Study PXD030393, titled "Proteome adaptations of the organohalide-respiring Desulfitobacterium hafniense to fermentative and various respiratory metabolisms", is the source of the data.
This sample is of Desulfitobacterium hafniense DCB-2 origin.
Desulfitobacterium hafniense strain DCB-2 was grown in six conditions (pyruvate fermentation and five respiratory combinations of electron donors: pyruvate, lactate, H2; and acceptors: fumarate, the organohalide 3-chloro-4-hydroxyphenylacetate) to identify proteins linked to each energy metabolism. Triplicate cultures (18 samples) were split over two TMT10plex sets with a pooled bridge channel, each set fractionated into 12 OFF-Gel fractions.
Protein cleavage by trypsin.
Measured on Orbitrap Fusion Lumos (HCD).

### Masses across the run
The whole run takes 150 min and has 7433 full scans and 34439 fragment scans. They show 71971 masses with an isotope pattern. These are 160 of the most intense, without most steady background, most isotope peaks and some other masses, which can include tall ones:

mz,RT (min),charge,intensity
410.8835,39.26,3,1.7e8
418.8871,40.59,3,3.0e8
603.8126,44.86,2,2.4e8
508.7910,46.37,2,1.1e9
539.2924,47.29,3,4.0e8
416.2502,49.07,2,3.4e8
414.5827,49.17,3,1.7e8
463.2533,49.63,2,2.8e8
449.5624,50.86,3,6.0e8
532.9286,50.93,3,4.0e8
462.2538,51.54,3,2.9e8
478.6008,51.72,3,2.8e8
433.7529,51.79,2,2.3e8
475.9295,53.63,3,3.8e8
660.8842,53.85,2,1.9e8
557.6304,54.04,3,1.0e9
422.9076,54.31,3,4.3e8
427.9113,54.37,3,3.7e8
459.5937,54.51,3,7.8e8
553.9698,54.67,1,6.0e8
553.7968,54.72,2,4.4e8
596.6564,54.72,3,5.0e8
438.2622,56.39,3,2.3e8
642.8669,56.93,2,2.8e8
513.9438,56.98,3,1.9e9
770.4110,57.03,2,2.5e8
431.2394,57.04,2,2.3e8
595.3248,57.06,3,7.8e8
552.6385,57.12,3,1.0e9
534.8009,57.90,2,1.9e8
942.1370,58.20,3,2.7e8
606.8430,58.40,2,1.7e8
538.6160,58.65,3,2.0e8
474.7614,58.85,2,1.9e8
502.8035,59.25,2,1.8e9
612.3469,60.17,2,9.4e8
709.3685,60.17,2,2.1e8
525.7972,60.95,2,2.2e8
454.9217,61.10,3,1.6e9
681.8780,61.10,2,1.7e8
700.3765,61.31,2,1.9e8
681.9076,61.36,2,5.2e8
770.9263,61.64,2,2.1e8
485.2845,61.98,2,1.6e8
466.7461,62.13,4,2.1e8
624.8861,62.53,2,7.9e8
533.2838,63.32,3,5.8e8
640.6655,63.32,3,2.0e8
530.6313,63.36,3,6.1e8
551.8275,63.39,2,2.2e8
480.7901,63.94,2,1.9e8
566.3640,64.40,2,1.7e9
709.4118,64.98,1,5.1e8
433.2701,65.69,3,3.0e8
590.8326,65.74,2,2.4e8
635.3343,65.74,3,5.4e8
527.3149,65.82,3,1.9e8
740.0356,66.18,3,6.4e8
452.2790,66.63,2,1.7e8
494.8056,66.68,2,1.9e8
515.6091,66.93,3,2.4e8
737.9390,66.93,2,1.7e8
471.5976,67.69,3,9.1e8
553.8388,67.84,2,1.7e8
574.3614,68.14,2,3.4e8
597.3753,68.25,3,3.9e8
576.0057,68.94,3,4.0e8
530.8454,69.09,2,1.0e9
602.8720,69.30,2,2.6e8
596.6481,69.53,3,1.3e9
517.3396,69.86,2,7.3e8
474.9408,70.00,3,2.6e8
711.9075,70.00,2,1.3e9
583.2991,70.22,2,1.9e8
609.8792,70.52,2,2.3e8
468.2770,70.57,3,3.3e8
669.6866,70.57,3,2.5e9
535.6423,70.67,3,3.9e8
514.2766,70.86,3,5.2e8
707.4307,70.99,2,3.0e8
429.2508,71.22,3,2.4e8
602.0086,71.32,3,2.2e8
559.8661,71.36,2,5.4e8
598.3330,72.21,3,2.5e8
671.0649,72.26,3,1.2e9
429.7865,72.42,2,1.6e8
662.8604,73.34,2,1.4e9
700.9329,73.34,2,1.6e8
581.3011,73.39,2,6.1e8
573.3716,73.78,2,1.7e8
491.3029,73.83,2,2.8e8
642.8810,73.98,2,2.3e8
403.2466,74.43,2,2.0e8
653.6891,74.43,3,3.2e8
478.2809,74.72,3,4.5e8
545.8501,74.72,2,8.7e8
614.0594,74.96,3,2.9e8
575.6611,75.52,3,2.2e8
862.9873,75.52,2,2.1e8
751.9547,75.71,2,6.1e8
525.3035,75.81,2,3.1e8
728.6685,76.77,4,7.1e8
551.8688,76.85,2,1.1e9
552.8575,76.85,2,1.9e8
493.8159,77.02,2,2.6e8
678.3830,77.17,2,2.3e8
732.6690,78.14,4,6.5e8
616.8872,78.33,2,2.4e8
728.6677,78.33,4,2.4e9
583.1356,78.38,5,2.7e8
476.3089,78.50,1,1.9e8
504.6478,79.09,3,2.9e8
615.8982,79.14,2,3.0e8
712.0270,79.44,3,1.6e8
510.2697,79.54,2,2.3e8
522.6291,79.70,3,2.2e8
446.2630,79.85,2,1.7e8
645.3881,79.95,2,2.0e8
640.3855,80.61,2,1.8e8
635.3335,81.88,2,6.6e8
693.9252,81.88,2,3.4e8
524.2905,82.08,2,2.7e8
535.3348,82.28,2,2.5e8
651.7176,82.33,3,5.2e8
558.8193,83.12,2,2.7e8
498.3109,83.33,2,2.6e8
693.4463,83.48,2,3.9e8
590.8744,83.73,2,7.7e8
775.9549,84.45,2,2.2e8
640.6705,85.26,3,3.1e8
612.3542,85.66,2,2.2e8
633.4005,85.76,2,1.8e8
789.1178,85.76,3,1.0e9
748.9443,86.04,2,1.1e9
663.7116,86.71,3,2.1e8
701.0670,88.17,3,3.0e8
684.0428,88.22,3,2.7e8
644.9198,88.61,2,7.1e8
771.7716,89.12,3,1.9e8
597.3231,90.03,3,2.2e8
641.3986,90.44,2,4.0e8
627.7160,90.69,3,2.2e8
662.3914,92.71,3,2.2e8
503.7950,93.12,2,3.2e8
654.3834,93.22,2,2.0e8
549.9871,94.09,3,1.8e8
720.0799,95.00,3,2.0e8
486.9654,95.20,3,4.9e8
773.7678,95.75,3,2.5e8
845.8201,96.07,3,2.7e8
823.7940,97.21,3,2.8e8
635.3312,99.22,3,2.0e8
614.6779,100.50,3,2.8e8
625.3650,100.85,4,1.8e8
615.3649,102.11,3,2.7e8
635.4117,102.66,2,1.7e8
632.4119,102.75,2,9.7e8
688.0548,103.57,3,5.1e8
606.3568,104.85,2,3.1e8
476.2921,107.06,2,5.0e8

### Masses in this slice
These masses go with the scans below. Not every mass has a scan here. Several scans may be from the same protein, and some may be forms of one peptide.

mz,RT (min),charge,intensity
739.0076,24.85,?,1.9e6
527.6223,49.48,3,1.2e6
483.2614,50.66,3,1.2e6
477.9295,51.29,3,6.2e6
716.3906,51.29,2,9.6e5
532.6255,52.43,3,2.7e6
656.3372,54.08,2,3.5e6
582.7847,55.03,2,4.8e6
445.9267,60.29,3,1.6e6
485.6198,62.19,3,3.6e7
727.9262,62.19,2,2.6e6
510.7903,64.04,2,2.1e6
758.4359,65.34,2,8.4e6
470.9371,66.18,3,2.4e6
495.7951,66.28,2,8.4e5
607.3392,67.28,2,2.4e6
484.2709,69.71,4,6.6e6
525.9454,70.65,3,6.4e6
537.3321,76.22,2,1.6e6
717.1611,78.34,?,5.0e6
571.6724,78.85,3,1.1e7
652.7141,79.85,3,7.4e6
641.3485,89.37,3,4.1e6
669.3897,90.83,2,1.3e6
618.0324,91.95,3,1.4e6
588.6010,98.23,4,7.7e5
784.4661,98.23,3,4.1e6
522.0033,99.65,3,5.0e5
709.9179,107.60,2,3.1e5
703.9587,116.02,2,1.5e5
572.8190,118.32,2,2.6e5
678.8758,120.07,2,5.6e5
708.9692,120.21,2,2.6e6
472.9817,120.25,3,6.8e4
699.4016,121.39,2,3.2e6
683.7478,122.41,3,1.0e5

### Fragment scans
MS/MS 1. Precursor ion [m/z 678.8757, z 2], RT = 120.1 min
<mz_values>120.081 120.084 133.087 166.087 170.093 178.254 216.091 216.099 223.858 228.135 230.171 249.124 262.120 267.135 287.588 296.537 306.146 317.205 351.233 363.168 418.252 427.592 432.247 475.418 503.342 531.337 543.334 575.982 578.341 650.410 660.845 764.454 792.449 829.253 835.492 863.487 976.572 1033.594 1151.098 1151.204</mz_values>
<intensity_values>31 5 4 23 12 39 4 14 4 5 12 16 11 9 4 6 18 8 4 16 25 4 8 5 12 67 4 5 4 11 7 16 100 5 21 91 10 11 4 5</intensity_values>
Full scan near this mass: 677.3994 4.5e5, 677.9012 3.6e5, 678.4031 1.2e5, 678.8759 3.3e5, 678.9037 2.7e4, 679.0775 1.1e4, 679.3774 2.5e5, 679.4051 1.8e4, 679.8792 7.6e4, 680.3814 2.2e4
Proposed sequence: (+229.16)-STLFNAIGGTF
ID confidence: 99%
From: ABC transporter related (Dhaf_1945, B8FR70)
Labelled peaks:
* 166.087 = y1
* 267.135 = y2
* 317.205 = b1
* 418.252 = b2
* 531.337 = b3
* 792.449 = b5
* 863.487 = b6
* 976.572 = b7
* 1033.594 = b8
* 249.124 = y2-H2O
* 306.146 = y3-H2O
* 363.168 = y4-H2O
* 503.342 = a3
* 764.454 = a5
* 835.492 = a6
* 216.099 = int GGT
* 228.135 = int IGG
* 262.120 = int FN
* 120.081 = immonium F
* 230.171 = whole tag

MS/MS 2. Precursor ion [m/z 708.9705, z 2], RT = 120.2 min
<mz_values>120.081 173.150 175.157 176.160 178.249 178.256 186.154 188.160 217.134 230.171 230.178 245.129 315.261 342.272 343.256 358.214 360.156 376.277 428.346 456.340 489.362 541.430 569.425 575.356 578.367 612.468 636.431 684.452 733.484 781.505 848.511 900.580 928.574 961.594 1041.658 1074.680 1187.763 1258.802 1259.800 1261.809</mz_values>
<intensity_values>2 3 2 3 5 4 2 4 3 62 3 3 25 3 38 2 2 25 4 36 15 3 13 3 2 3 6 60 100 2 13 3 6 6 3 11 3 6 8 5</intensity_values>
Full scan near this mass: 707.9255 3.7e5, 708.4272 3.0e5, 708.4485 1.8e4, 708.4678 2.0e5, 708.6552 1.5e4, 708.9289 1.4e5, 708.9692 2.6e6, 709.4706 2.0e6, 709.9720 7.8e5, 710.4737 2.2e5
Proposed sequence: (+229.16)-ILIDPFLK(+229.16)
ID confidence: 99%
From: UPF0173 metal-dependent hydrolase DSY1309 (DSY1309, Q24XZ4)
Labelled peaks:
* 376.277 = y1
* 489.362 = y2
* 636.431 = y3
* 733.484 = y4
* 848.511 = y5
* 961.594 = y6
* 1074.680 = y7
* 343.256 = b1
* 456.340 = b2
* 569.425 = b3
* 684.452 = b4
* 781.505 = b5
* 928.574 = b6
* 1041.658 = b7
* 315.261 = a1
* 428.346 = a2
* 541.430 = a3
* 900.580 = a6
* 217.134 = int PF-CO
* 245.129 = int PF
* 358.214 = int PFL
* 360.156 = int DPF
* 120.081 = immonium F
* 230.171 = whole tag

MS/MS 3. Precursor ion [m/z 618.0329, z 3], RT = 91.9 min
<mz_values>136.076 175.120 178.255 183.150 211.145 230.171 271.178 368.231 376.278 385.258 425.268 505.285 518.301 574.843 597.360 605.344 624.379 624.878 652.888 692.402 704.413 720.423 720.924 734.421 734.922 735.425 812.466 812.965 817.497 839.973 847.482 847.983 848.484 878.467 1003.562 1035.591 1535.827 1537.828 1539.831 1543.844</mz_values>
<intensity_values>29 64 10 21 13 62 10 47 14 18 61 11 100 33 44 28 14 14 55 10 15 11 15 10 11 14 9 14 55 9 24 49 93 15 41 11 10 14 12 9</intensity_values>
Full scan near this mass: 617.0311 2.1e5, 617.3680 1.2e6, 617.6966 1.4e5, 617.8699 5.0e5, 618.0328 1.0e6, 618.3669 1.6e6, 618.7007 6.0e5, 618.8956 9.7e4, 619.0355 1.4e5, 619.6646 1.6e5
Proposed sequence: (+229.16)-FK(+229.16)DADLVGYPLR
ID confidence: 99%
From: Proline--tRNA ligase (proS, B8FR28)
Labelled peaks:
* 175.120 = y1
* 385.258 = y3
* 605.344 = y5
* 704.413 = y6
* 817.497 = y7
* 1003.562 = y9
* 425.268 = b3^2
* 1035.591 = b5
* 518.301 = b5^2
* 574.843 = b6^2
* 624.379 = b7^2
* 652.888 = b8^2
* 734.421 = b9^2
* 271.178 = y2-NH3
* 368.231 = y3-NH3
* 183.150 = int PL-CO
* 211.145 = int PL
* 136.076 = immonium Y
* 230.171 = whole tag
* 624.878 = b7^2 13C
* 734.922 = b9^2 13C
* 735.425 = b9^2 13C2

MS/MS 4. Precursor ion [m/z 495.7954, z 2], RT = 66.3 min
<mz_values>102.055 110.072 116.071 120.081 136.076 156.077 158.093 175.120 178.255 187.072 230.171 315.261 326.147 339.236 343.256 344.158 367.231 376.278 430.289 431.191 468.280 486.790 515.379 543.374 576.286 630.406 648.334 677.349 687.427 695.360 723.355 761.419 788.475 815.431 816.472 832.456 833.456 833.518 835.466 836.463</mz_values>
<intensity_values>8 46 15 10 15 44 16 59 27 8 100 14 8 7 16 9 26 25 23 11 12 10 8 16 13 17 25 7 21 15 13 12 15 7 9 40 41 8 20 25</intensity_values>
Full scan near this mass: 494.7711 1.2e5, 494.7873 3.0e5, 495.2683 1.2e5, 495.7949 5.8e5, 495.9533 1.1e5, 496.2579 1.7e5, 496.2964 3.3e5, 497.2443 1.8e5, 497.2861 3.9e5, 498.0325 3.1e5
Proposed sequence: (+229.16)-ISLSGER
ID confidence: 99%
From: NAD-dependent epimerase/dehydratase (Dhaf_4183, B8FTU9)
Labelled peaks:
* 175.120 = y1
* 648.334 = y6
* 343.256 = b1
* 430.289 = b2
* 543.374 = b3
* 630.406 = b4
* 687.427 = b5
* 816.472 = b6
* 158.093 = y1-NH3
* 344.158 = y3-NH3
* 431.191 = y4-NH3
* 315.261 = a1
* 515.379 = a3
* 788.475 = a6
* 486.790 = prec-H2O^2
* 102.055 = immonium E
* 230.171 = whole tag

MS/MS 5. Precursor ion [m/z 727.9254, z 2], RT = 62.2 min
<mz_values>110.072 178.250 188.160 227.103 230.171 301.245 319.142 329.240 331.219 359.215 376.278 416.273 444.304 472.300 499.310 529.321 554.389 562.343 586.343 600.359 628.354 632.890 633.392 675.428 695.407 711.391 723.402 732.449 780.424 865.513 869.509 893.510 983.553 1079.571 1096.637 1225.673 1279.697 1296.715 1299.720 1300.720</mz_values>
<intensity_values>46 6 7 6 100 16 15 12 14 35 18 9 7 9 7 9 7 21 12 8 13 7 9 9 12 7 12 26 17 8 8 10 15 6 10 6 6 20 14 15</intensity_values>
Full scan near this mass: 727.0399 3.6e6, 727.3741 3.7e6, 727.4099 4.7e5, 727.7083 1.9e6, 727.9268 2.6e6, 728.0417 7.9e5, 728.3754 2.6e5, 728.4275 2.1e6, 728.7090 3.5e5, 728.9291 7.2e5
Proposed sequence: (+229.16)-EIGGHGIGEK(+229.16)
ID confidence: 99%
From: Methionine aminopeptidase (map, B8FQ36)
Labelled peaks:
* 376.278 = y1
* 562.343 = y3
* 675.428 = y4
* 732.449 = y5
* 869.509 = y6
* 983.553 = y8
* 1096.637 = y9
* 359.215 = b1
* 472.300 = b2
* 529.321 = b3
* 586.343 = b4
* 723.402 = b5
* 780.424 = b6
* 893.510 = b7
* 1079.571 = b9
* 331.219 = a1
* 444.304 = a2
* 695.407 = a5
* 865.513 = a7
* 110.072 = immonium H
* 230.171 = whole tag

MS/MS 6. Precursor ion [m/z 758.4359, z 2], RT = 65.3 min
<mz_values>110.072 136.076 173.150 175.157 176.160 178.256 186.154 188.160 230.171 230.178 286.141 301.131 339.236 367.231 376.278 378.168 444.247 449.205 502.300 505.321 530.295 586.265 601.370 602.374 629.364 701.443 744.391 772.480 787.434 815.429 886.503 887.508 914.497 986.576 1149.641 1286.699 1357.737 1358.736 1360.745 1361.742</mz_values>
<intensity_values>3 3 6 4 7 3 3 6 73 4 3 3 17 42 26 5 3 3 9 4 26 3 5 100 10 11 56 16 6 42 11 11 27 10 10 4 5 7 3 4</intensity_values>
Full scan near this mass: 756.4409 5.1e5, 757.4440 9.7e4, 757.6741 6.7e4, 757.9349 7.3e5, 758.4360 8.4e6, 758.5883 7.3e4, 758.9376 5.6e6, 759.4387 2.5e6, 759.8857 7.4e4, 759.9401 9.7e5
Proposed sequence: (+229.16)-HYVDAVPEK(+229.16)
ID confidence: 99%
From: Proline--tRNA ligase (proS, B8FR28)
Labelled peaks:
* 376.278 = y1
* 505.321 = y2
* 602.374 = y3
* 701.443 = y4
* 772.480 = y5
* 887.508 = y6
* 986.576 = y7
* 1149.641 = y8
* 367.231 = b1
* 530.295 = b2
* 629.364 = b3
* 744.391 = b4
* 815.429 = b5
* 914.497 = b6
* 339.236 = a1
* 502.300 = a2
* 601.370 = a3
* 787.434 = a5
* 886.503 = a6
* 286.141 = int VDA
* 378.168 = int YVD
* 449.205 = int YVDA
* 110.072 = immonium H
* 136.076 = immonium Y
* 230.171 = whole tag

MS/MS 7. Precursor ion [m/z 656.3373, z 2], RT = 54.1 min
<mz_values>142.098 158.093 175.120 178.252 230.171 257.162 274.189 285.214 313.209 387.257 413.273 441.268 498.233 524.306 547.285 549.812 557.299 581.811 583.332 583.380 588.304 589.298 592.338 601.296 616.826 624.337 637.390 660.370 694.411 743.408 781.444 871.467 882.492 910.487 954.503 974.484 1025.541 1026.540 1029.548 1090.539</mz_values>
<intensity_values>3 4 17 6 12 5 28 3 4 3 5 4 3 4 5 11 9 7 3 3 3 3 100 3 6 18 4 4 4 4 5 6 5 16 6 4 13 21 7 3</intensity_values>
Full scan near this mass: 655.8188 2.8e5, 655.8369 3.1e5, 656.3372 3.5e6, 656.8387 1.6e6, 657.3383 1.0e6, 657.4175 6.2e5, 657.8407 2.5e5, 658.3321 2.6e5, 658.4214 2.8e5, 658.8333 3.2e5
Proposed sequence: (+229.16)-M(+15.99)QM(+15.99)LGSEVR
ID confidence: 99%
From: Tryptophan synthase beta chain (trpB, B8FVH6)
Labelled peaks:
* 175.120 = y1
* 274.189 = y2
* 547.285 = y5
* 660.370 = y6
* 158.093 = y1-NH3
* 257.162 = y2-NH3
* 743.408 = y7-CH4SO
* 871.467 = y8-CH4SO
* 441.268 = b2-CH4SO
* 588.304 = b3-CH4SO
* 974.484 = b7-CH4SO
* 624.337 = prec-CH4SO^2
* 230.171 = whole tag

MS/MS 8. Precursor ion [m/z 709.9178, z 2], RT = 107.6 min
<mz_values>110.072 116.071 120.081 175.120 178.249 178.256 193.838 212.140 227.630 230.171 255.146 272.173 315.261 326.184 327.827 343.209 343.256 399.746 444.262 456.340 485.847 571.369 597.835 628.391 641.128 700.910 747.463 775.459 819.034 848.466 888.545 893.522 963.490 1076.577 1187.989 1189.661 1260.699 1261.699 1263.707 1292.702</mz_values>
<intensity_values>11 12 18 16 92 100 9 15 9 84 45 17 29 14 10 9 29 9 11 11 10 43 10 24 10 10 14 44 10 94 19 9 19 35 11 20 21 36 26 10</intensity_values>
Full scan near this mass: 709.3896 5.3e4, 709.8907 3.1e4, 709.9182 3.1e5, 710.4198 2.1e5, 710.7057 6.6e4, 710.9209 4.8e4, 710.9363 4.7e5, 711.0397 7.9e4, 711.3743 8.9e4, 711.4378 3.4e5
Proposed sequence: (+229.16)-ILDGFLSTAPR
ID confidence: 99%
From: Amidohydrolase 2 (Dhaf_1832, B8FQI4)
Labelled peaks:
* 175.120 = y1
* 272.173 = y2
* 343.209 = y3
* 444.262 = y4
* 848.466 = y8
* 963.490 = y9
* 1076.577 = y10
* 343.256 = b1
* 456.340 = b2
* 571.369 = b3
* 628.391 = b4
* 775.459 = b5
* 888.545 = b6
* 255.146 = y2-NH3
* 326.184 = y3-NH3
* 315.261 = a1
* 747.463 = a5
* 700.910 = prec-H2O^2
* 120.081 = immonium F
* 230.171 = whole tag

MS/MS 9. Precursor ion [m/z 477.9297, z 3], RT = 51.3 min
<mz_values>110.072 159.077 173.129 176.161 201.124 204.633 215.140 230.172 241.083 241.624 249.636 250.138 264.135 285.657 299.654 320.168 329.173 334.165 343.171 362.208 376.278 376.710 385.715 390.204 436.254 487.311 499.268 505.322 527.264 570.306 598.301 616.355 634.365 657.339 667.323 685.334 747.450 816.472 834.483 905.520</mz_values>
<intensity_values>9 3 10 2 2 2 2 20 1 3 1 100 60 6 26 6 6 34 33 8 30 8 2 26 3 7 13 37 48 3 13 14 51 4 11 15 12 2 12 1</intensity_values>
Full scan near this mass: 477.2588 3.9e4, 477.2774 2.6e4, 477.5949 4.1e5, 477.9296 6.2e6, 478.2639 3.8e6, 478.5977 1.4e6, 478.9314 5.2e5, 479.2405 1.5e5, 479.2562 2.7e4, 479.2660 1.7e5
Proposed sequence: (+229.16)-C(+57.02)HASIEEK(+229.16)
ID confidence: 99%
From: Methionine aminopeptidase (map, B8FQ36)
Labelled peaks:
* 376.278 = y1
* 505.322 = y2
* 634.365 = y3
* 747.450 = y4
* 834.483 = y5
* 905.520 = y6
* 390.204 = b1
* 527.264 = b2
* 264.135 = b2^2
* 598.301 = b3
* 299.654 = b3^2
* 685.334 = b4
* 343.171 = b4^2
* 487.311 = y2-H2O
* 616.355 = y3-H2O
* 816.472 = y5-H2O
* 667.323 = b4-H2O
* 334.165 = b4-H2O^2
* 362.208 = a1
* 499.268 = a2
* 570.306 = a3
* 657.339 = a4
* 159.077 = int AS
* 173.129 = int SI-CO
* 201.124 = int SI
* 110.072 = immonium H
* 230.172 = whole tag

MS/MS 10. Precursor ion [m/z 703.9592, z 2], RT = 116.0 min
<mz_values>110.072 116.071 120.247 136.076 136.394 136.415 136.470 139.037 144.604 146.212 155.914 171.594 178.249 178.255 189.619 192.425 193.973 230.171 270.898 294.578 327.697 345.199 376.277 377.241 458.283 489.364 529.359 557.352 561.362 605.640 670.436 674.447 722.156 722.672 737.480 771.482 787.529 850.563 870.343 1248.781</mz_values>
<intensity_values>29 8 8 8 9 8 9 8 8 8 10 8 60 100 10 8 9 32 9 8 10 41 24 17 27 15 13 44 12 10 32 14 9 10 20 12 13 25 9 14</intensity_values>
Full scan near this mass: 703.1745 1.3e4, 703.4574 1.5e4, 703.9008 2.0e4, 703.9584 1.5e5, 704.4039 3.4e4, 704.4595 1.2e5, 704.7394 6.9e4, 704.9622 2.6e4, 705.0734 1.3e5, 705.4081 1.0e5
Proposed sequence: (+229.16)-DLVITFLK(+229.16)
ID confidence: 99%
From: Metal dependent phosphohydrolase (Dhaf_1030, B8FZL6)
Labelled peaks:
* 376.277 = y1
* 489.364 = y2
* 737.480 = y4
* 850.563 = y5
* 345.199 = b1
* 458.283 = b2
* 557.352 = b3
* 670.436 = b4
* 771.482 = b5
* 529.359 = a3
* 230.171 = whole tag

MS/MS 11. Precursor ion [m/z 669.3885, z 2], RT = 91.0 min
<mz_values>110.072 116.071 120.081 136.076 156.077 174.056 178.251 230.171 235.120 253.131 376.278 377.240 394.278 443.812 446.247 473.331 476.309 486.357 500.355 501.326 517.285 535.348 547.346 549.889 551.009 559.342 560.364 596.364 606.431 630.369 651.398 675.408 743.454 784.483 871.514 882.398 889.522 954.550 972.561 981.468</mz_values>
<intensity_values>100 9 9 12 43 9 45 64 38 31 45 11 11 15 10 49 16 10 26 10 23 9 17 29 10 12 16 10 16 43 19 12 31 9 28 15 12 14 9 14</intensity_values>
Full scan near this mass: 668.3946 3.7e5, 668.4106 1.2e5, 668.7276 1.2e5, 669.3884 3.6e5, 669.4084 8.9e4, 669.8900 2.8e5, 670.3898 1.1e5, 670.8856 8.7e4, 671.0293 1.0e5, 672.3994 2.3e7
Proposed sequence: (+229.16)-ESALLQTLPH
ID confidence: 99%
From: Uncharacterized protein (Dhaf_0629, B8FV49)
Labelled peaks:
* 156.077 = y1
* 253.131 = y2
* 446.247 = b2
* 517.285 = b3
* 630.369 = b4
* 743.454 = b5
* 871.514 = b6
* 972.561 = b7
* 235.120 = y2-H2O
* 954.550 = b7-H2O
* 110.072 = immonium H
* 230.171 = whole tag

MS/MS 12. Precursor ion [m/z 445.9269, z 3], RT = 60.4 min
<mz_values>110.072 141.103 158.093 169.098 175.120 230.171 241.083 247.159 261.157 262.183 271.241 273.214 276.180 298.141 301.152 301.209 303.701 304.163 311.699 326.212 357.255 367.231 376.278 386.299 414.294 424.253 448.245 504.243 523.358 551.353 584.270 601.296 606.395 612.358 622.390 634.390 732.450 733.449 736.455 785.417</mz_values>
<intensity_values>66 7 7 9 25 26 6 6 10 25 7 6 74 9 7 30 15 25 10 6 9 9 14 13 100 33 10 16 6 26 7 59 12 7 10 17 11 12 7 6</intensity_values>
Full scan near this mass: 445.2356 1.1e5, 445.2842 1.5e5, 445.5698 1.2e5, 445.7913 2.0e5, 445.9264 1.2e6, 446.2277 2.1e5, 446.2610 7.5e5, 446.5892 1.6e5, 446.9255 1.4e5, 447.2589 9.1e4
Proposed sequence: (+229.16)-AIHALPAEER
ID confidence: 99%
From: RNA polymerase sigma factor (Dhaf_0911, B8FY87)
Labelled peaks:
* 175.120 = y1
* 304.163 = y2
* 504.243 = y4
* 601.296 = y5
* 301.152 = y5^2
* 785.417 = y7
* 301.209 = b1
* 414.294 = b2
* 551.353 = b3
* 276.180 = b3^2
* 622.390 = b4
* 311.699 = b4^2
* 158.093 = y1-NH3
* 584.270 = y5-NH3
* 273.214 = a1
* 386.299 = a2
* 523.358 = a3
* 141.103 = int PA-CO
* 169.098 = int PA
* 298.141 = int PAE
* 110.072 = immonium H
* 230.171 = whole tag

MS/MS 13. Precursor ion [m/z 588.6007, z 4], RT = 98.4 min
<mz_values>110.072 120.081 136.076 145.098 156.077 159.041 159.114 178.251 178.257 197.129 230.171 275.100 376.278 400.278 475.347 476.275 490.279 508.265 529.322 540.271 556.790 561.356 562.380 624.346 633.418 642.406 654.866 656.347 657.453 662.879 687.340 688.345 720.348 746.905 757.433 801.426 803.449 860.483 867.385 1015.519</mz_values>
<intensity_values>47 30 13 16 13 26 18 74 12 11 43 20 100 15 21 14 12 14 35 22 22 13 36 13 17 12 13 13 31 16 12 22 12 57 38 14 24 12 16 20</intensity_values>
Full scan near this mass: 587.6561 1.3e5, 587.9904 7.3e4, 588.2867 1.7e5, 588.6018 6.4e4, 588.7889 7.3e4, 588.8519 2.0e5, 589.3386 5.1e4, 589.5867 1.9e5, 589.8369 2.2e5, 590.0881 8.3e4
Proposed sequence: (+229.16)-AVEIDLTQAHQGILASVK(+229.16)
ID confidence: 99%
From: NH(3)-dependent NAD(+) synthetase (nadE, B8FWX5)
Labelled peaks:
* 376.278 = y1
* 475.347 = y2
* 562.380 = y3
* 633.418 = y4
* 400.278 = b2
* 529.322 = b3
* 642.406 = b4
* 757.433 = b5
* 746.905 = b12^2
* 803.449 = b13^2
* 110.072 = immonium H
* 230.171 = whole tag

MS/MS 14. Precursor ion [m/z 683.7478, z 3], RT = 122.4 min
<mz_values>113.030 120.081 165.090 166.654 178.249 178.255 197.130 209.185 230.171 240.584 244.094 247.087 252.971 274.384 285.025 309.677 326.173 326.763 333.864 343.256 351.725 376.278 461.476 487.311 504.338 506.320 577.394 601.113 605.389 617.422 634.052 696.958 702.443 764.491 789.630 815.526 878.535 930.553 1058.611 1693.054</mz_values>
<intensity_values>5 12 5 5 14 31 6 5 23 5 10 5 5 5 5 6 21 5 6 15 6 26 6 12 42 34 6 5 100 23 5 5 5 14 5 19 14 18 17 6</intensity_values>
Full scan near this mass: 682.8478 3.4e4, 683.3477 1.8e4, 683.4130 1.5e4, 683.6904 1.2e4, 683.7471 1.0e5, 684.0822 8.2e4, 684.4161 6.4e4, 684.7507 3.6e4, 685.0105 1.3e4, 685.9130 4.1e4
Proposed sequence: (+229.16)-LYVPLDQLNFLQK(+229.16)
ID confidence: 99%
From: Transcription-repair-coupling factor (mfd, B8FZB7)
Labelled peaks:
* 376.278 = y1
* 504.338 = y2
* 617.422 = y3
* 764.491 = y4
* 878.535 = y5
* 343.256 = b1
* 506.320 = b2
* 605.389 = b3
* 702.443 = b4
* 815.526 = b5
* 930.553 = b6
* 1058.611 = b7
* 487.311 = y2-NH3
* 577.394 = a3
* 197.130 = int VP
* 244.094 = int DQ
* 326.173 = int PLD
* 120.081 = immonium F
* 230.171 = whole tag

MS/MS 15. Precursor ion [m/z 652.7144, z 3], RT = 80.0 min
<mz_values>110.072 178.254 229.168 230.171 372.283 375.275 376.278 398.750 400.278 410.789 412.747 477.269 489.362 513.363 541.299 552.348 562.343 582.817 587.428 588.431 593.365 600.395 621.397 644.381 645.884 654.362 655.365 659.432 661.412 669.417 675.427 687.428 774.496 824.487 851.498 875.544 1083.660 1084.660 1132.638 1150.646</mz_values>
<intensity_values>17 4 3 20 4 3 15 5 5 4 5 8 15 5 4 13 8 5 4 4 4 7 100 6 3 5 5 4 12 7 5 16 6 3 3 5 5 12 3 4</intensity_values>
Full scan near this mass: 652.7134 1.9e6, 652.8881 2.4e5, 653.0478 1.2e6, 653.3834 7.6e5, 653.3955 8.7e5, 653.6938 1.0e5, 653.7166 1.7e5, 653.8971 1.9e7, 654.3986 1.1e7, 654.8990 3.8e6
Proposed sequence: (+229.16)-GLISSHEQTIGDLK(+229.16)
ID confidence: 99%
From: Uncharacterized protein (Dhaf_0629, B8FV49)
Labelled peaks:
* 376.278 = y1
* 489.362 = y2
* 661.412 = y4
* 774.496 = y5
* 875.544 = y6
* 1132.638 = y8
* 400.278 = b2
* 513.363 = b3
* 600.395 = b4
* 687.428 = b5
* 824.487 = b6
* 412.747 = b6^2
* 477.269 = b7^2
* 541.299 = b8^2
* 644.381 = y4-NH3
* 669.417 = b5-H2O
* 582.817 = b9-H2O^2
* 372.283 = a2
* 659.432 = a5
* 110.072 = immonium H
* 230.171 = whole tag

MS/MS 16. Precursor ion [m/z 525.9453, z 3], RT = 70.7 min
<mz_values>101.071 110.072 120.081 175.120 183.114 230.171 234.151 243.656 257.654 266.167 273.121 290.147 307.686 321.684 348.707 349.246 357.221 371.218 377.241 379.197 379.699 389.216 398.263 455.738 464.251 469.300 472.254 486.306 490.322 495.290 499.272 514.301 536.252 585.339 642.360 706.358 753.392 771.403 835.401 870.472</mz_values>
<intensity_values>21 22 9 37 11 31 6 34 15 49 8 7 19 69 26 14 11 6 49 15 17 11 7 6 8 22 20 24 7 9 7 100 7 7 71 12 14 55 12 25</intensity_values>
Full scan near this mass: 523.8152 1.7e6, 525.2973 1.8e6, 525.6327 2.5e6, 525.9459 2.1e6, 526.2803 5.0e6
Proposed sequence: (+229.16)-FHQVEGLM(+15.99)VDR
ID confidence: 99%
From: Phenylalanine--tRNA ligase alpha subunit (pheS, B8G0L8)
Labelled peaks:
* 175.120 = y1
* 290.147 = y2
* 389.216 = y3
* 536.252 = y4
* 706.358 = y6
* 835.401 = y7
* 377.241 = b1
* 514.301 = b2
* 257.654 = b2^2
* 642.360 = b3
* 321.684 = b3^2
* 371.218 = b4^2
* 870.472 = b5
* 464.251 = b6^2
* 273.121 = y2-NH3
* 472.254 = y4-CH4SO
* 585.339 = y5-CH4SO
* 771.403 = y7-CH4SO
* 455.738 = b6-NH3^2
* 349.246 = a1
* 486.306 = a2
* 101.071 = immonium Q
* 110.072 = immonium H
* 120.081 = immonium F
* 230.171 = whole tag

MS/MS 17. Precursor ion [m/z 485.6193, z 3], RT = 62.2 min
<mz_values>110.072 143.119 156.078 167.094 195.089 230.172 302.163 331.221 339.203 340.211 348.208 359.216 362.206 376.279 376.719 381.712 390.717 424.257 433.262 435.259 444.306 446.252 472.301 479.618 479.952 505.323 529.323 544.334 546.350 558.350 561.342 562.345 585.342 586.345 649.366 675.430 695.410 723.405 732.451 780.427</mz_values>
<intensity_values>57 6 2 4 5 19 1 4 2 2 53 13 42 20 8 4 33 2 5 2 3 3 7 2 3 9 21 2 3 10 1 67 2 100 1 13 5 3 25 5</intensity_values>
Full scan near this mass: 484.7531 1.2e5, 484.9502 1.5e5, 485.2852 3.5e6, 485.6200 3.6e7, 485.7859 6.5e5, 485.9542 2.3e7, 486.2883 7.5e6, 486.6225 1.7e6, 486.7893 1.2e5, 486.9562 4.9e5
The same neutral mass as scan 5, at another charge and at about the same time. The peaks in common include scan 5's b3, b4, b5, b6, y1, y3, y4 and y5.
Proposed sequence: (+229.16)-EIGGHGIGEK(+229.16)
ID confidence: 99%
From: Methionine aminopeptidase (map, B8FQ36)
Labelled peaks:
* 376.279 = y1
* 505.323 = y2
* 562.345 = y3
* 675.430 = y4
* 732.451 = y5
* 435.259 = y6^2
* 359.216 = b1
* 472.301 = b2
* 529.323 = b3
* 586.345 = b4
* 723.405 = b5
* 362.206 = b5^2
* 780.427 = b6
* 390.717 = b6^2
* 544.334 = y3-H2O
* 381.712 = b6-H2O^2
* 331.221 = a1
* 444.306 = a2
* 558.350 = a4
* 695.410 = a5
* 479.618 = prec-H2O^3
* 167.094 = int GH-CO
* 195.089 = int GH
* 110.072 = immonium H
* 230.172 = whole tag

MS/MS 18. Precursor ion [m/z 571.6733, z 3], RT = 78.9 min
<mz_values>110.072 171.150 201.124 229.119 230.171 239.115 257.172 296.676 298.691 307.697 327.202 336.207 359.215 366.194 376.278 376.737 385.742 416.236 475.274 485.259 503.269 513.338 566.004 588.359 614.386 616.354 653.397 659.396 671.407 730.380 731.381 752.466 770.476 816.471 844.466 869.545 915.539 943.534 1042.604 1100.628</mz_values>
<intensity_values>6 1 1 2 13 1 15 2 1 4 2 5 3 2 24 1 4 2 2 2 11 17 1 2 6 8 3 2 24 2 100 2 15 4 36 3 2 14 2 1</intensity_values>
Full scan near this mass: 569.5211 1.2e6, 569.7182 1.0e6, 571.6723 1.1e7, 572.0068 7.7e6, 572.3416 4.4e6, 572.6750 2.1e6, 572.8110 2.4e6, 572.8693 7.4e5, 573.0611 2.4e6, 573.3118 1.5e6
Proposed sequence: (+229.16)-EGSIDIVVGTHK(+229.16)
ID confidence: 99%
From: Transcription-repair-coupling factor (mfd, B8FZB7)
Labelled peaks:
* 376.278 = y1
* 513.338 = y2
* 257.172 = y2^2
* 614.386 = y3
* 307.697 = y3^2
* 671.407 = y4
* 336.207 = y4^2
* 770.476 = y5
* 385.742 = y5^2
* 869.545 = y6
* 359.215 = b1
* 416.236 = b2
* 503.269 = b3
* 616.354 = b4
* 731.381 = b5
* 844.466 = b6
* 943.534 = b7
* 1042.604 = b8
* 298.691 = y3-H2O^2
* 653.397 = y4-H2O
* 327.202 = y4-H2O^2
* 752.466 = y5-H2O
* 376.737 = y5-H2O^2
* 485.259 = b3-H2O
* 475.274 = a3
* 588.359 = a4
* 816.471 = a6
* 915.539 = a7
* 201.124 = int SI
* 229.119 = int ID
* 239.115 = int TH
* 110.072 = immonium H
* 230.171 = whole tag

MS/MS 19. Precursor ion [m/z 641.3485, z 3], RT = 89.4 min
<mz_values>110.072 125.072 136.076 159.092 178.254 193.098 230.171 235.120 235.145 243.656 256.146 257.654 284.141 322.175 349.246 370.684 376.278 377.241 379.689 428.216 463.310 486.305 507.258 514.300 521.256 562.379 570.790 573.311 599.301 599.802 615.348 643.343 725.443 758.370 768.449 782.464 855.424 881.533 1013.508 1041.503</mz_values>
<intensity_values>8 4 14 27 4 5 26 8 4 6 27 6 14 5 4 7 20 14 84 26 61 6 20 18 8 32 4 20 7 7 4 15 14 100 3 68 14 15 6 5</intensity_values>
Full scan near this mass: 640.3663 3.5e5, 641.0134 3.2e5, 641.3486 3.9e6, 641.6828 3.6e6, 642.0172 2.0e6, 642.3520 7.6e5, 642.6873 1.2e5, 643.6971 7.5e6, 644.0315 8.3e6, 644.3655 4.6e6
Proposed sequence: (+229.16)-FHEDPWVGYVSK(+229.16)
ID confidence: 99%
From: Methionine aminopeptidase (map, B8FQ36)
Labelled peaks:
* 376.278 = y1
* 463.310 = y2
* 562.379 = y3
* 725.443 = y4
* 782.464 = y5
* 881.533 = y6
* 377.241 = b1
* 514.300 = b2
* 257.654 = b2^2
* 643.343 = b3
* 322.175 = b3^2
* 758.370 = b4
* 379.689 = b4^2
* 855.424 = b5
* 428.216 = b5^2
* 1041.503 = b6
* 521.256 = b6^2
* 570.790 = b7^2
* 599.301 = b8^2
* 370.684 = b4-H2O^2
* 349.246 = a1
* 486.305 = a2
* 615.348 = a3
* 1013.508 = a6
* 256.146 = int PW-CO
* 284.141 = int PW
* 110.072 = immonium H
* 136.076 = immonium Y
* 159.092 = immonium W
* 230.171 = whole tag
* 599.802 = b8^2 13C

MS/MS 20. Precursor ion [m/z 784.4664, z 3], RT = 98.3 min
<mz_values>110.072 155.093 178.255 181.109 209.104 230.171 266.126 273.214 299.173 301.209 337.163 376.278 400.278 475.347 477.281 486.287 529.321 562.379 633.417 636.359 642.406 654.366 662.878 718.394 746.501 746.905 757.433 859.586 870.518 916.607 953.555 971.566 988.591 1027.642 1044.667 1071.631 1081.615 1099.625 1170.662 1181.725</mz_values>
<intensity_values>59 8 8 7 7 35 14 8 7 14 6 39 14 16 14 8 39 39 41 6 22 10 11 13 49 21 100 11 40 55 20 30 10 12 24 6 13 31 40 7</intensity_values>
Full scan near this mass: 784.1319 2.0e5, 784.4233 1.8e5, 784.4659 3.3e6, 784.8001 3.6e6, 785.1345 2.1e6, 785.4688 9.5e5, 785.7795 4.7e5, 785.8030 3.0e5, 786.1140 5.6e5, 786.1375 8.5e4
Same neutral mass as scan 13, at another charge and at about the same time. Recurring here: that scan's b3, b4, b5, b12^2, y1, y2, y3 and y4.
Proposed sequence: (+229.16)-AVEIDLTQAHQGILASVK(+229.16)
ID confidence: 99%
From: NH(3)-dependent NAD(+) synthetase (nadE, B8FWX5)
Labelled peaks:
* 376.278 = y1
* 475.347 = y2
* 562.379 = y3
* 633.417 = y4
* 746.501 = y5
* 859.586 = y6
* 916.607 = y7
* 1044.667 = y8
* 1181.725 = y9
* 301.209 = b1
* 400.278 = b2
* 529.321 = b3
* 642.406 = b4
* 757.433 = b5
* 870.518 = b6
* 971.566 = b7
* 1099.625 = b8
* 1170.662 = b9
* 654.366 = b10^2
* 718.394 = b11^2
* 746.905 = b12^2
* 1027.642 = y8-NH3
* 953.555 = b7-H2O
* 1081.615 = b8-H2O
* 273.214 = a1
* 1071.631 = a8
* 181.109 = int AH-CO
* 209.104 = int AH
* 266.126 = int HQ
* 299.173 = int QGI
* 337.163 = int QAH
* 110.072 = immonium H
* 230.171 = whole tag

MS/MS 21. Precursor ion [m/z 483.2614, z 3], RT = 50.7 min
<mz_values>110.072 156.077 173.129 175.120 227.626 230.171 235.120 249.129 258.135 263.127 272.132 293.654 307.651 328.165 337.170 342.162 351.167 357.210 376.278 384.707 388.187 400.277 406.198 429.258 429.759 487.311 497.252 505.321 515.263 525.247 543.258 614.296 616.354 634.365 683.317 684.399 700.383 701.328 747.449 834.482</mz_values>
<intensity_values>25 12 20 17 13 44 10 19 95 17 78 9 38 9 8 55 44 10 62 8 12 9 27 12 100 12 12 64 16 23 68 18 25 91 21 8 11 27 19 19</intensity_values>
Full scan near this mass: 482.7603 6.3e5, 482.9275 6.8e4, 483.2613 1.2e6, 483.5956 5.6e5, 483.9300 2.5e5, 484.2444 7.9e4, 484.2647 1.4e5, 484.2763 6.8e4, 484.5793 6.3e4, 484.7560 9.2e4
Against scan 9, this peptide measures about 16.00 Da heavier. The peaks in common include that scan's y1, y2, y3, y4 and y5. Moved by the same mass, divided by the ion's charge: that scan's b2 to 543.258, b2^2 to 272.132, b3 to 614.296, b3^2 to 307.651, b4 to 701.328.
Proposed sequence: (+229.16)-C(+57.02)H(+15.99)ASIEEK(+229.16)
ID confidence: 90%
From: Methionine aminopeptidase (map, B8FQ36)
Labelled peaks:
* 376.278 = y1
* 505.321 = y2
* 634.365 = y3
* 747.449 = y4
* 834.482 = y5
* 543.258 = b2
* 272.132 = b2^2
* 614.296 = b3
* 307.651 = b3^2
* 701.328 = b4
* 351.167 = b4^2
* 487.311 = y2-H2O
* 616.354 = y3-H2O
* 525.247 = b2-H2O
* 263.127 = b2-H2O^2
* 683.317 = b4-H2O
* 342.162 = b4-H2O^2
* 515.263 = a2
* 110.072 = immonium H
* 230.171 = whole tag

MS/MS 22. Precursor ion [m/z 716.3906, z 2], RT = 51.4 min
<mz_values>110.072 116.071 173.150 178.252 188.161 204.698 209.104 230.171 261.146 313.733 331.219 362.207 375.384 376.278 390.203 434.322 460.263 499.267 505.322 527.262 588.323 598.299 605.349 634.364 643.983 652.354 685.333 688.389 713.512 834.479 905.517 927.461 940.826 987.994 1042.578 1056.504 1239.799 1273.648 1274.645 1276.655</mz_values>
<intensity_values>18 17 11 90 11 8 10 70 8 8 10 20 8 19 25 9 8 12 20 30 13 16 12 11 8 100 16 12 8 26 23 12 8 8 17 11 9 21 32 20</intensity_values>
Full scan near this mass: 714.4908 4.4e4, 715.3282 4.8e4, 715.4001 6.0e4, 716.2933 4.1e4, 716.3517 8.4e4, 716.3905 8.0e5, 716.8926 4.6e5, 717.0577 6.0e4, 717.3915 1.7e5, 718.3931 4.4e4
The same neutral mass as scan 9, at another charge and at about the same time. Shared peaks include that scan's b2, b3, b4, y1, y2, y3, y5 and y6.
Proposed sequence: (+229.16)-C(+57.02)HASIEEK(+229.16)
ID confidence: 99%
From: Methionine aminopeptidase (map, B8FQ36)
Labelled peaks:
* 376.278 = y1
* 505.322 = y2
* 634.364 = y3
* 834.479 = y5
* 905.517 = y6
* 1042.578 = y7
* 390.203 = b1
* 527.262 = b2
* 598.299 = b3
* 685.333 = b4
* 927.461 = b6
* 1056.504 = b7
* 362.207 = a1
* 499.267 = a2
* 110.072 = immonium H
* 230.171 = whole tag

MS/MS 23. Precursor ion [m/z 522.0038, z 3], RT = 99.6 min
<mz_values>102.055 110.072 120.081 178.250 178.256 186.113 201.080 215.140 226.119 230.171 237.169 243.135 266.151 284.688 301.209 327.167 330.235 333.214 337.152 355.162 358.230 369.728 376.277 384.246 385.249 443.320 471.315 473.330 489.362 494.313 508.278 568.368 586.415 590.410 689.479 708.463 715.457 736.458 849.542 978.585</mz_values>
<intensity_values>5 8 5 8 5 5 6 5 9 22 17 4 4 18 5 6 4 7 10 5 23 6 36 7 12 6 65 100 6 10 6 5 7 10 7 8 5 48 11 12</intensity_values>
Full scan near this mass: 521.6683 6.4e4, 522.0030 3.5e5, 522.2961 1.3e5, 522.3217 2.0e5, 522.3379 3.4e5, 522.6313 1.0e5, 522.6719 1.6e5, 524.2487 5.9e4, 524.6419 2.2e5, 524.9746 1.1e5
Proposed sequence: (+229.16)-QLPPALELPK(+229.16)
ID confidence: 99%
From: NH(3)-dependent NAD(+) synthetase (nadE, B8FWX5)
Labelled peaks:
* 376.277 = y1
* 473.330 = y2
* 237.169 = y2^2
* 586.415 = y3
* 715.457 = y4
* 358.230 = b1
* 471.315 = b2
* 568.368 = b3
* 736.458 = b5
* 849.542 = b6
* 978.585 = b7
* 330.235 = a1
* 443.320 = a2
* 708.463 = a5
* 215.140 = int LE-CO
* 243.135 = int LE
* 266.151 = int PPA
* 508.278 = int PPALE
* 102.055 = immonium E
* 230.171 = whole tag

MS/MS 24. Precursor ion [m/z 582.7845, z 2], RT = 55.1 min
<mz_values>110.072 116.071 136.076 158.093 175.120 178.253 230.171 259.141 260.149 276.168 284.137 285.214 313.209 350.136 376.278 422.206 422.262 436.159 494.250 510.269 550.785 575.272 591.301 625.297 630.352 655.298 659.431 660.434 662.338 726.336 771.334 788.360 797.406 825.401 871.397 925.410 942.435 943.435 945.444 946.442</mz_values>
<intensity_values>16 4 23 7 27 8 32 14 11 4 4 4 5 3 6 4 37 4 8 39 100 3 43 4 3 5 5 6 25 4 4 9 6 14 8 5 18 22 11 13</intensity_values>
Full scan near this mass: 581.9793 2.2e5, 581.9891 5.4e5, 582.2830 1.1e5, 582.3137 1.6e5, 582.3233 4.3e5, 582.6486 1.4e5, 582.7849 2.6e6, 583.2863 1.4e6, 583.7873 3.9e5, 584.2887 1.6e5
Proposed sequence: (+229.16)-M(+15.99)YDAYTR
ID confidence: 99%
From: Proline--tRNA ligase (proS, B8FR28)
Labelled peaks:
* 175.120 = y1
* 276.168 = y2
* 510.269 = y4
* 625.297 = y5
* 788.360 = y6
* 655.298 = b3
* 726.336 = b4
* 158.093 = y1-NH3
* 259.141 = y2-NH3
* 422.206 = y3-NH3
* 771.334 = y6-NH3
* 591.301 = b3-CH4SO
* 662.338 = b4-CH4SO
* 825.401 = b5-CH4SO
* 871.397 = b5-H2O
* 550.785 = prec-CH4SO^2
* 350.136 = int YDA
* 136.076 = immonium Y
* 230.171 = whole tag

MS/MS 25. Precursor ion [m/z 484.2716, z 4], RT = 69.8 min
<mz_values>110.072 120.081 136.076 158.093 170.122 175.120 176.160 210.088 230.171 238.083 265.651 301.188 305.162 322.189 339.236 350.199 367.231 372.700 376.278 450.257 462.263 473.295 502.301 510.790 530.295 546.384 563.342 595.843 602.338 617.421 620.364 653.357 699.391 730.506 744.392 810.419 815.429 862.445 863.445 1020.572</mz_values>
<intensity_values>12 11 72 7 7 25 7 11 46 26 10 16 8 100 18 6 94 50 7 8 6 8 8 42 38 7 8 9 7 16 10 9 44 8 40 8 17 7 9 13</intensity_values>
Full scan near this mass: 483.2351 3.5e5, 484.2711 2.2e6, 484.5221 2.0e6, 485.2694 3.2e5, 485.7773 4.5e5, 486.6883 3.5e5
Relative to scan 6, this peptide measures about 418.20 Da heavier. Recurring here: that scan's b1, b2, b4 and b5. Shifted by that mass: that scan's y3 to 1020.572 (y6 here).
Proposed sequence: (+229.16)-HYVDAVPEK(+229.16)DFR
ID confidence: 99%
From: Proline--tRNA ligase (proS, B8FR28)
Labelled peaks:
* 175.120 = y1
* 322.189 = y2
* 462.263 = y5^2
* 1020.572 = y6
* 510.790 = y6^2
* 595.843 = y8^2
* 653.357 = y9^2
* 367.231 = b1
* 530.295 = b2
* 265.651 = b2^2
* 744.392 = b4
* 372.700 = b4^2
* 815.429 = b5
* 158.093 = y1-NH3
* 305.162 = y2-NH3
* 339.236 = a1
* 502.301 = a2
* 473.295 = int K(+229.16)D
* 602.338 = int EK(+229.16)D
* 620.364 = int K(+229.16)DF
* 699.391 = int PEK(+229.16)D
* 110.072 = immonium H
* 120.081 = immonium F
* 136.076 = immonium Y
* 230.171 = whole tag

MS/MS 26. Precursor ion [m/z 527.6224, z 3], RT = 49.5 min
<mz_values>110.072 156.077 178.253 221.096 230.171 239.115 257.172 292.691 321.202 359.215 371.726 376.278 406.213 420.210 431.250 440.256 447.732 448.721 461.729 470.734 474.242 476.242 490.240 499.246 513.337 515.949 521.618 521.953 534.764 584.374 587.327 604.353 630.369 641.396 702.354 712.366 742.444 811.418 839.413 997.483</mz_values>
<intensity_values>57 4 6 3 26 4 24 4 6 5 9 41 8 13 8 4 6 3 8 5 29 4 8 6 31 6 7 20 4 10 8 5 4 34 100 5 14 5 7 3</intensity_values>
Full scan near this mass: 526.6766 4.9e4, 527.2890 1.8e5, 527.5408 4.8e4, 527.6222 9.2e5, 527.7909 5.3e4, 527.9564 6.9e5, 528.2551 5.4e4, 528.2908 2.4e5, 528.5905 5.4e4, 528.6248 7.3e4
Proposed sequence: (+229.16)-EDLN(+0.98)HTGAHK(+229.16)
ID confidence: 99%
From: Tryptophan synthase beta chain (trpB, B8FVH6)
Labelled peaks:
* 376.278 = y1
* 513.337 = y2
* 257.172 = y2^2
* 584.374 = y3
* 292.691 = y3^2
* 641.396 = y4
* 321.202 = y4^2
* 742.444 = y5
* 371.726 = y5^2
* 440.256 = y6^2
* 359.215 = b1
* 474.242 = b2
* 587.327 = b3
* 702.354 = b4
* 839.413 = b5
* 420.210 = b5^2
* 470.734 = b6^2
* 997.483 = b7
* 499.246 = b7^2
* 534.764 = b8^2
* 431.250 = y6-H2O^2
* 461.729 = b6-H2O^2
* 490.240 = b7-H2O^2
* 811.418 = a5
* 521.618 = prec-H2O^3
* 239.115 = int HT
* 110.072 = immonium H
* 230.171 = whole tag

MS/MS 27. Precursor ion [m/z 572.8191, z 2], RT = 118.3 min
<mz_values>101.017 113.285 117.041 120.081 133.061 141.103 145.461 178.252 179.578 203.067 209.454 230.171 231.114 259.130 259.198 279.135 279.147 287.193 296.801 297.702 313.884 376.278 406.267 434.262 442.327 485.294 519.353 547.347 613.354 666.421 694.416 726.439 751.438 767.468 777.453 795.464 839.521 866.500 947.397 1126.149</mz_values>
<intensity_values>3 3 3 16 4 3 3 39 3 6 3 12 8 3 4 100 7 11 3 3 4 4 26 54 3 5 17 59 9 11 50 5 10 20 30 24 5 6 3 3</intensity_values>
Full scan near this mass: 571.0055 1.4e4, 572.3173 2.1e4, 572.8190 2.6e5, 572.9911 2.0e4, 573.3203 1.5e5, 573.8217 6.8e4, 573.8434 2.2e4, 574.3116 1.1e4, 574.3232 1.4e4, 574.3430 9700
Proposed sequence: (+229.16)-GFIFTAPY
ID confidence: 98%
From: Binding-protein-dependent transport systems inner membrane component (Dhaf_0455, B8G1Z9)
Labelled peaks:
* 279.135 = y2
* 287.193 = b1
* 434.262 = b2
* 547.347 = b3
* 694.416 = b4
* 795.464 = b5
* 866.500 = b6
* 777.453 = b5-H2O
* 259.198 = a1
* 406.267 = a2
* 519.353 = a3
* 666.421 = a4
* 767.468 = a5
* 120.081 = immonium F
* 230.171 = whole tag

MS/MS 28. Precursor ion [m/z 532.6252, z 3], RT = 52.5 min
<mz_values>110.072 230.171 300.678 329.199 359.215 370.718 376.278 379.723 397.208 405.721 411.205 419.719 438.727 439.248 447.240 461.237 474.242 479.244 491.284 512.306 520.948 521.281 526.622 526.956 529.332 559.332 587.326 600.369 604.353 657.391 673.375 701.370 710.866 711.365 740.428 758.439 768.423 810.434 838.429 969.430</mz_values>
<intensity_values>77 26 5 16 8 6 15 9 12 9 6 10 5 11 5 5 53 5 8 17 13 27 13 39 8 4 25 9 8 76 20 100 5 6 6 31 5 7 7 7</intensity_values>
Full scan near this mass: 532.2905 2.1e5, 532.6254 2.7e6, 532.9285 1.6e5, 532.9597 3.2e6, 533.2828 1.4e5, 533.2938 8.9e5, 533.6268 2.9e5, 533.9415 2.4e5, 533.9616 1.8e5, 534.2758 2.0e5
Relative to scan 26, this peptide measures about 15.01 Da heavier. The peaks in common include scan 26's b1, b2, b3 and y1.
Proposed sequence: (+229.16)-EDLNHTGAH(+15.99)K(+229.16)
ID confidence: 90%
From: Tryptophan synthase beta chain (trpB, B8FVH6)
Labelled peaks:
* 376.278 = y1
* 529.332 = y2
* 600.369 = y3
* 657.391 = y4
* 329.199 = y4^2
* 758.439 = y5
* 379.723 = y5^2
* 359.215 = b1
* 474.242 = b2
* 587.326 = b3
* 701.370 = b4
* 838.429 = b5
* 419.719 = b5^2
* 512.306 = y2-NH3
* 740.428 = y5-H2O
* 370.718 = y5-H2O^2
* 439.248 = y6-H2O^2
* 411.205 = b5-NH3^2
* 461.237 = b6-H2O^2
* 559.332 = a3
* 673.375 = a4
* 810.434 = a5
* 526.622 = prec-H2O^3
* 110.072 = immonium H
* 230.171 = whole tag

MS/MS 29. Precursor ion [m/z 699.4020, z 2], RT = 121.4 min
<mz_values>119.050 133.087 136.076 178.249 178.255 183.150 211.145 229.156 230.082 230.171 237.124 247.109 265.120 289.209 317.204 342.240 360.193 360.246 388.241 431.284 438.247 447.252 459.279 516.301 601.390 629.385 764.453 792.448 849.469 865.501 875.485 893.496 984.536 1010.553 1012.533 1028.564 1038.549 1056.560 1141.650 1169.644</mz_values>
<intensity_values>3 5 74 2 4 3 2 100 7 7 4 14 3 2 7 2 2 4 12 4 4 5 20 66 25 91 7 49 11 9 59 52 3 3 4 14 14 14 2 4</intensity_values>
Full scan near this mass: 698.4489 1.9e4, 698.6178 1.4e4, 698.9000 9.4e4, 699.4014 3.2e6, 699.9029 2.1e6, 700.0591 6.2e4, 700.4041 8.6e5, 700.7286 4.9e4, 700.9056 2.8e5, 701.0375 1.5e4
Proposed sequence: (+229.16)-SAAGIYTYLPL
ID confidence: 99%
From: Proline--tRNA ligase (proS, B8FR28)
Labelled peaks:
* 229.156 = y2
* 342.240 = y3
* 1010.553 = y9
* 317.204 = b1
* 388.241 = b2
* 459.279 = b3
* 516.301 = b4
* 629.385 = b5
* 792.448 = b6
* 893.496 = b7
* 1056.560 = b8
* 1169.644 = b9
* 211.145 = y2-H2O
* 875.485 = b7-H2O
* 1038.549 = b8-H2O
* 289.209 = a1
* 360.246 = a2
* 431.284 = a3
* 601.390 = a5
* 764.453 = a6
* 865.501 = a7
* 1028.564 = a8
* 1141.650 = a9
* 237.124 = int YT-CO
* 247.109 = int YT-H2O
* 265.120 = int YT
* 136.076 = immonium Y
* 230.171 = whole tag

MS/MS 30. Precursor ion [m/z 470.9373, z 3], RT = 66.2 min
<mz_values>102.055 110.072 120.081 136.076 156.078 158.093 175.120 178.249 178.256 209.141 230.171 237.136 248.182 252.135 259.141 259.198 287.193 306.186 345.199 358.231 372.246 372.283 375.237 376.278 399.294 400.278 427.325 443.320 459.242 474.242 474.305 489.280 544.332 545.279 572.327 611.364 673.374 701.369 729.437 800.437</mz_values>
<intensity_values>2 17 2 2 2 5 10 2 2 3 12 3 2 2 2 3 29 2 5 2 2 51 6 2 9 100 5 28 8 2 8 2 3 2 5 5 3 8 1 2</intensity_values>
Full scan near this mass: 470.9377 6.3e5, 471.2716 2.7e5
Proposed sequence: (+229.16)-N(+0.98)NLEVHVVTR
ID confidence: 95%
From: NAD-dependent epimerase/dehydratase (Dhaf_4183, B8FTU9)
Labelled peaks:
* 175.120 = y1
* 375.237 = y3
* 474.305 = y4
* 611.364 = y5
* 306.186 = y5^2
* 345.199 = b1
* 459.242 = b2
* 572.327 = b3
* 701.369 = b4
* 800.437 = b5
* 158.093 = y1-NH3
* 259.141 = y2-NH3
* 544.332 = a3
* 673.374 = a4
* 102.055 = immonium E
* 110.072 = immonium H
* 230.171 = whole tag

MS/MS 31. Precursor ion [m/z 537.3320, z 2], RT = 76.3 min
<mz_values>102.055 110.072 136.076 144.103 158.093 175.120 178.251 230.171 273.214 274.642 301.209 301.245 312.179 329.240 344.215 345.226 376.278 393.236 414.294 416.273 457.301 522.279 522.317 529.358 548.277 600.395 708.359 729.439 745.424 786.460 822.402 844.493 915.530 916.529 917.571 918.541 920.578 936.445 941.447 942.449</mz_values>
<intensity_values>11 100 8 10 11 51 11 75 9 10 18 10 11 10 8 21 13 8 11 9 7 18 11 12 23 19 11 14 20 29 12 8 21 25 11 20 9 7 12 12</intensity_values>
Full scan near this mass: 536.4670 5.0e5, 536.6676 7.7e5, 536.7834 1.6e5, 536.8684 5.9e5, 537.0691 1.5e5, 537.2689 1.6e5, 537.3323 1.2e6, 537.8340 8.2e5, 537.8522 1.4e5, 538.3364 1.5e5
Proposed sequence: (+229.16)-VSLAEGIR
ID confidence: 99%
From: NAD-dependent epimerase/dehydratase (Dhaf_4183, B8FTU9)
Labelled peaks:
* 175.120 = y1
* 345.226 = y3
* 745.424 = y7
* 329.240 = b1
* 416.273 = b2
* 529.358 = b3
* 600.395 = b4
* 729.439 = b5
* 786.460 = b6
* 158.093 = y1-NH3
* 301.245 = a1
* 102.055 = immonium E
* 230.171 = whole tag

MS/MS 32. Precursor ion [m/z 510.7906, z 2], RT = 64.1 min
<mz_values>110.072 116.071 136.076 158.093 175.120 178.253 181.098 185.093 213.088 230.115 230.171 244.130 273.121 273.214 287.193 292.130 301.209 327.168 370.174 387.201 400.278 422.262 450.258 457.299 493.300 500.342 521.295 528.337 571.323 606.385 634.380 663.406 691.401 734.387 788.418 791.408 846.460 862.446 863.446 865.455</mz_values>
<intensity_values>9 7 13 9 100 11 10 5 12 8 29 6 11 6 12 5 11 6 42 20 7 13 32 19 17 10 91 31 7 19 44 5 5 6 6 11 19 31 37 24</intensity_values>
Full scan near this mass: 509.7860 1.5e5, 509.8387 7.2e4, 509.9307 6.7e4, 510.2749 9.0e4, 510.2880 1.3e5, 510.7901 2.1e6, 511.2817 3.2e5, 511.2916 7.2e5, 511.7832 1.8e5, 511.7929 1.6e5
Proposed sequence: (+229.16)-GYAIPDR
ID confidence: 95%
From: Methionine aminopeptidase (map, B8FQ36)
Labelled peaks:
* 175.120 = y1
* 387.201 = y3
* 571.323 = y5
* 734.387 = y6
* 287.193 = b1
* 450.258 = b2
* 521.295 = b3
* 634.380 = b4
* 846.460 = b6
* 158.093 = y1-NH3
* 273.121 = y2-NH3
* 370.174 = y3-NH3
* 422.262 = a2
* 493.300 = a3
* 606.385 = a4
* 185.093 = int PD-CO
* 213.088 = int PD
* 136.076 = immonium Y
* 230.171 = whole tag

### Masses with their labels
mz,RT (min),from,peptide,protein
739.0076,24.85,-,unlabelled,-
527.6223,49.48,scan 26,(+229.16)-EDLN(+0.98)HTGAHK(+229.16),trpB
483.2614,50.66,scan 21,(+229.16)-C(+57.02)H(+15.99)ASIEEK(+229.16),map
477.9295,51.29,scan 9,(+229.16)-C(+57.02)HASIEEK(+229.16),map
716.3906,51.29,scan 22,(+229.16)-C(+57.02)HASIEEK(+229.16),map
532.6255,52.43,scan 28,(+229.16)-EDLNHTGAH(+15.99)K(+229.16),trpB
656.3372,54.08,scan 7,(+229.16)-M(+15.99)QM(+15.99)LGSEVR,trpB
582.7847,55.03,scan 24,(+229.16)-M(+15.99)YDAYTR,proS
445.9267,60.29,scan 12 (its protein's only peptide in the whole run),(+229.16)-AIHALPAEER,RNA polymerase sigma factor (B8FY87) (rests on one peptide)
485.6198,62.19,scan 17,(+229.16)-EIGGHGIGEK(+229.16),map
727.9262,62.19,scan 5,(+229.16)-EIGGHGIGEK(+229.16),map
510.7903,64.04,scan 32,(+229.16)-GYAIPDR,map
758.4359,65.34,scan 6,(+229.16)-HYVDAVPEK(+229.16),proS
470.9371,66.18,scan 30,(+229.16)-N(+0.98)NLEVHVVTR,NAD-dependent epimerase/dehydratase (B8FTU9)
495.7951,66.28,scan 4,(+229.16)-ISLSGER,NAD-dependent epimerase/dehydratase (B8FTU9)
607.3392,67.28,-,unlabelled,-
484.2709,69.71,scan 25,(+229.16)-HYVDAVPEK(+229.16)DFR,proS
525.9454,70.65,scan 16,(+229.16)-FHQVEGLM(+15.99)VDR,pheS
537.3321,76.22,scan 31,(+229.16)-VSLAEGIR,NAD-dependent epimerase/dehydratase (B8FTU9)
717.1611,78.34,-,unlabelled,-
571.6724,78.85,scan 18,(+229.16)-EGSIDIVVGTHK(+229.16),mfd
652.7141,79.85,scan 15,(+229.16)-GLISSHEQTIGDLK(+229.16),Uncharacterized protein (B8FV49)
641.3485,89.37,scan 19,(+229.16)-FHEDPWVGYVSK(+229.16),map
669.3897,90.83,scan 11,(+229.16)-ESALLQTLPH,Uncharacterized protein (B8FV49)
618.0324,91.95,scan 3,(+229.16)-FK(+229.16)DADLVGYPLR,proS
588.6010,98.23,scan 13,(+229.16)-AVEIDLTQAHQGILASVK(+229.16),nadE
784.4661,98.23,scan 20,(+229.16)-AVEIDLTQAHQGILASVK(+229.16),nadE
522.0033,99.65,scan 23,(+229.16)-QLPPALELPK(+229.16),nadE
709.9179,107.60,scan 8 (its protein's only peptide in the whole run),(+229.16)-ILDGFLSTAPR,Amidohydrolase 2 (B8FQI4) (rests on one peptide)
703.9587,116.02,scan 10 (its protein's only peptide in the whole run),(+229.16)-DLVITFLK(+229.16),Metal dependent phosphohydrolase (B8FZL6) (rests on one peptide)
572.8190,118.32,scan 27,(+229.16)-GFIFTAPY,Binding-protein-dependent transport systems inner membrane component (B8G1Z9)
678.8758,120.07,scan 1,(+229.16)-STLFNAIGGTF,ABC transporter related (B8FR70)
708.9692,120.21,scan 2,(+229.16)-ILIDPFLK(+229.16),DSY1309
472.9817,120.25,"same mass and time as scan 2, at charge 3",(+229.16)-ILIDPFLK(+229.16),DSY1309
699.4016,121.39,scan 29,(+229.16)-SAAGIYTYLPL,proS
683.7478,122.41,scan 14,(+229.16)-LYVPLDQLNFLQK(+229.16),mfd

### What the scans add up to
- Scans 3, 6, 24, 25 and 29: 5 peptides of Proline--tRNA ligase (proS, B8FR28). These scans cover residues 35-45, 177-183, 368-379 and 518-529 of its 575 residues.
- Scans 4, 30 and 31: 3 peptides of NAD-dependent epimerase/dehydratase (Dhaf_4183, B8FTU9). These scans cover residues 24-33, 182-188 and 283-290 of its 295 residues.
- Scans 5, 9, 17, 19, 21, 22 and 32: 4 peptides of Methionine aminopeptidase (map, B8FQ36). These scans cover residues 22-29, 37-43 and 207-228 of its 291 residues.
- Scans 7, 26 and 28: 2 peptides of Tryptophan synthase beta chain (trpB, B8FVH6). These scans cover residues 85-94 and 156-164 of its 399 residues.
- Scans 11 and 15: 2 peptides of Uncharacterized protein (Dhaf_0629, B8FV49). These scans cover residues 96-105 and 202-215 of its 528 residues.
- Scans 13, 20 and 23: 2 peptides of NH(3)-dependent NAD(+) synthetase (nadE, B8FWX5). These scans cover residues 83-100 and 242-251 of its 255 residues.
- Scans 14 and 18: 2 peptides of Transcription-repair-coupling factor (mfd, B8FZB7). These scans cover residues 565-577 and 748-759 of its 1197 residues.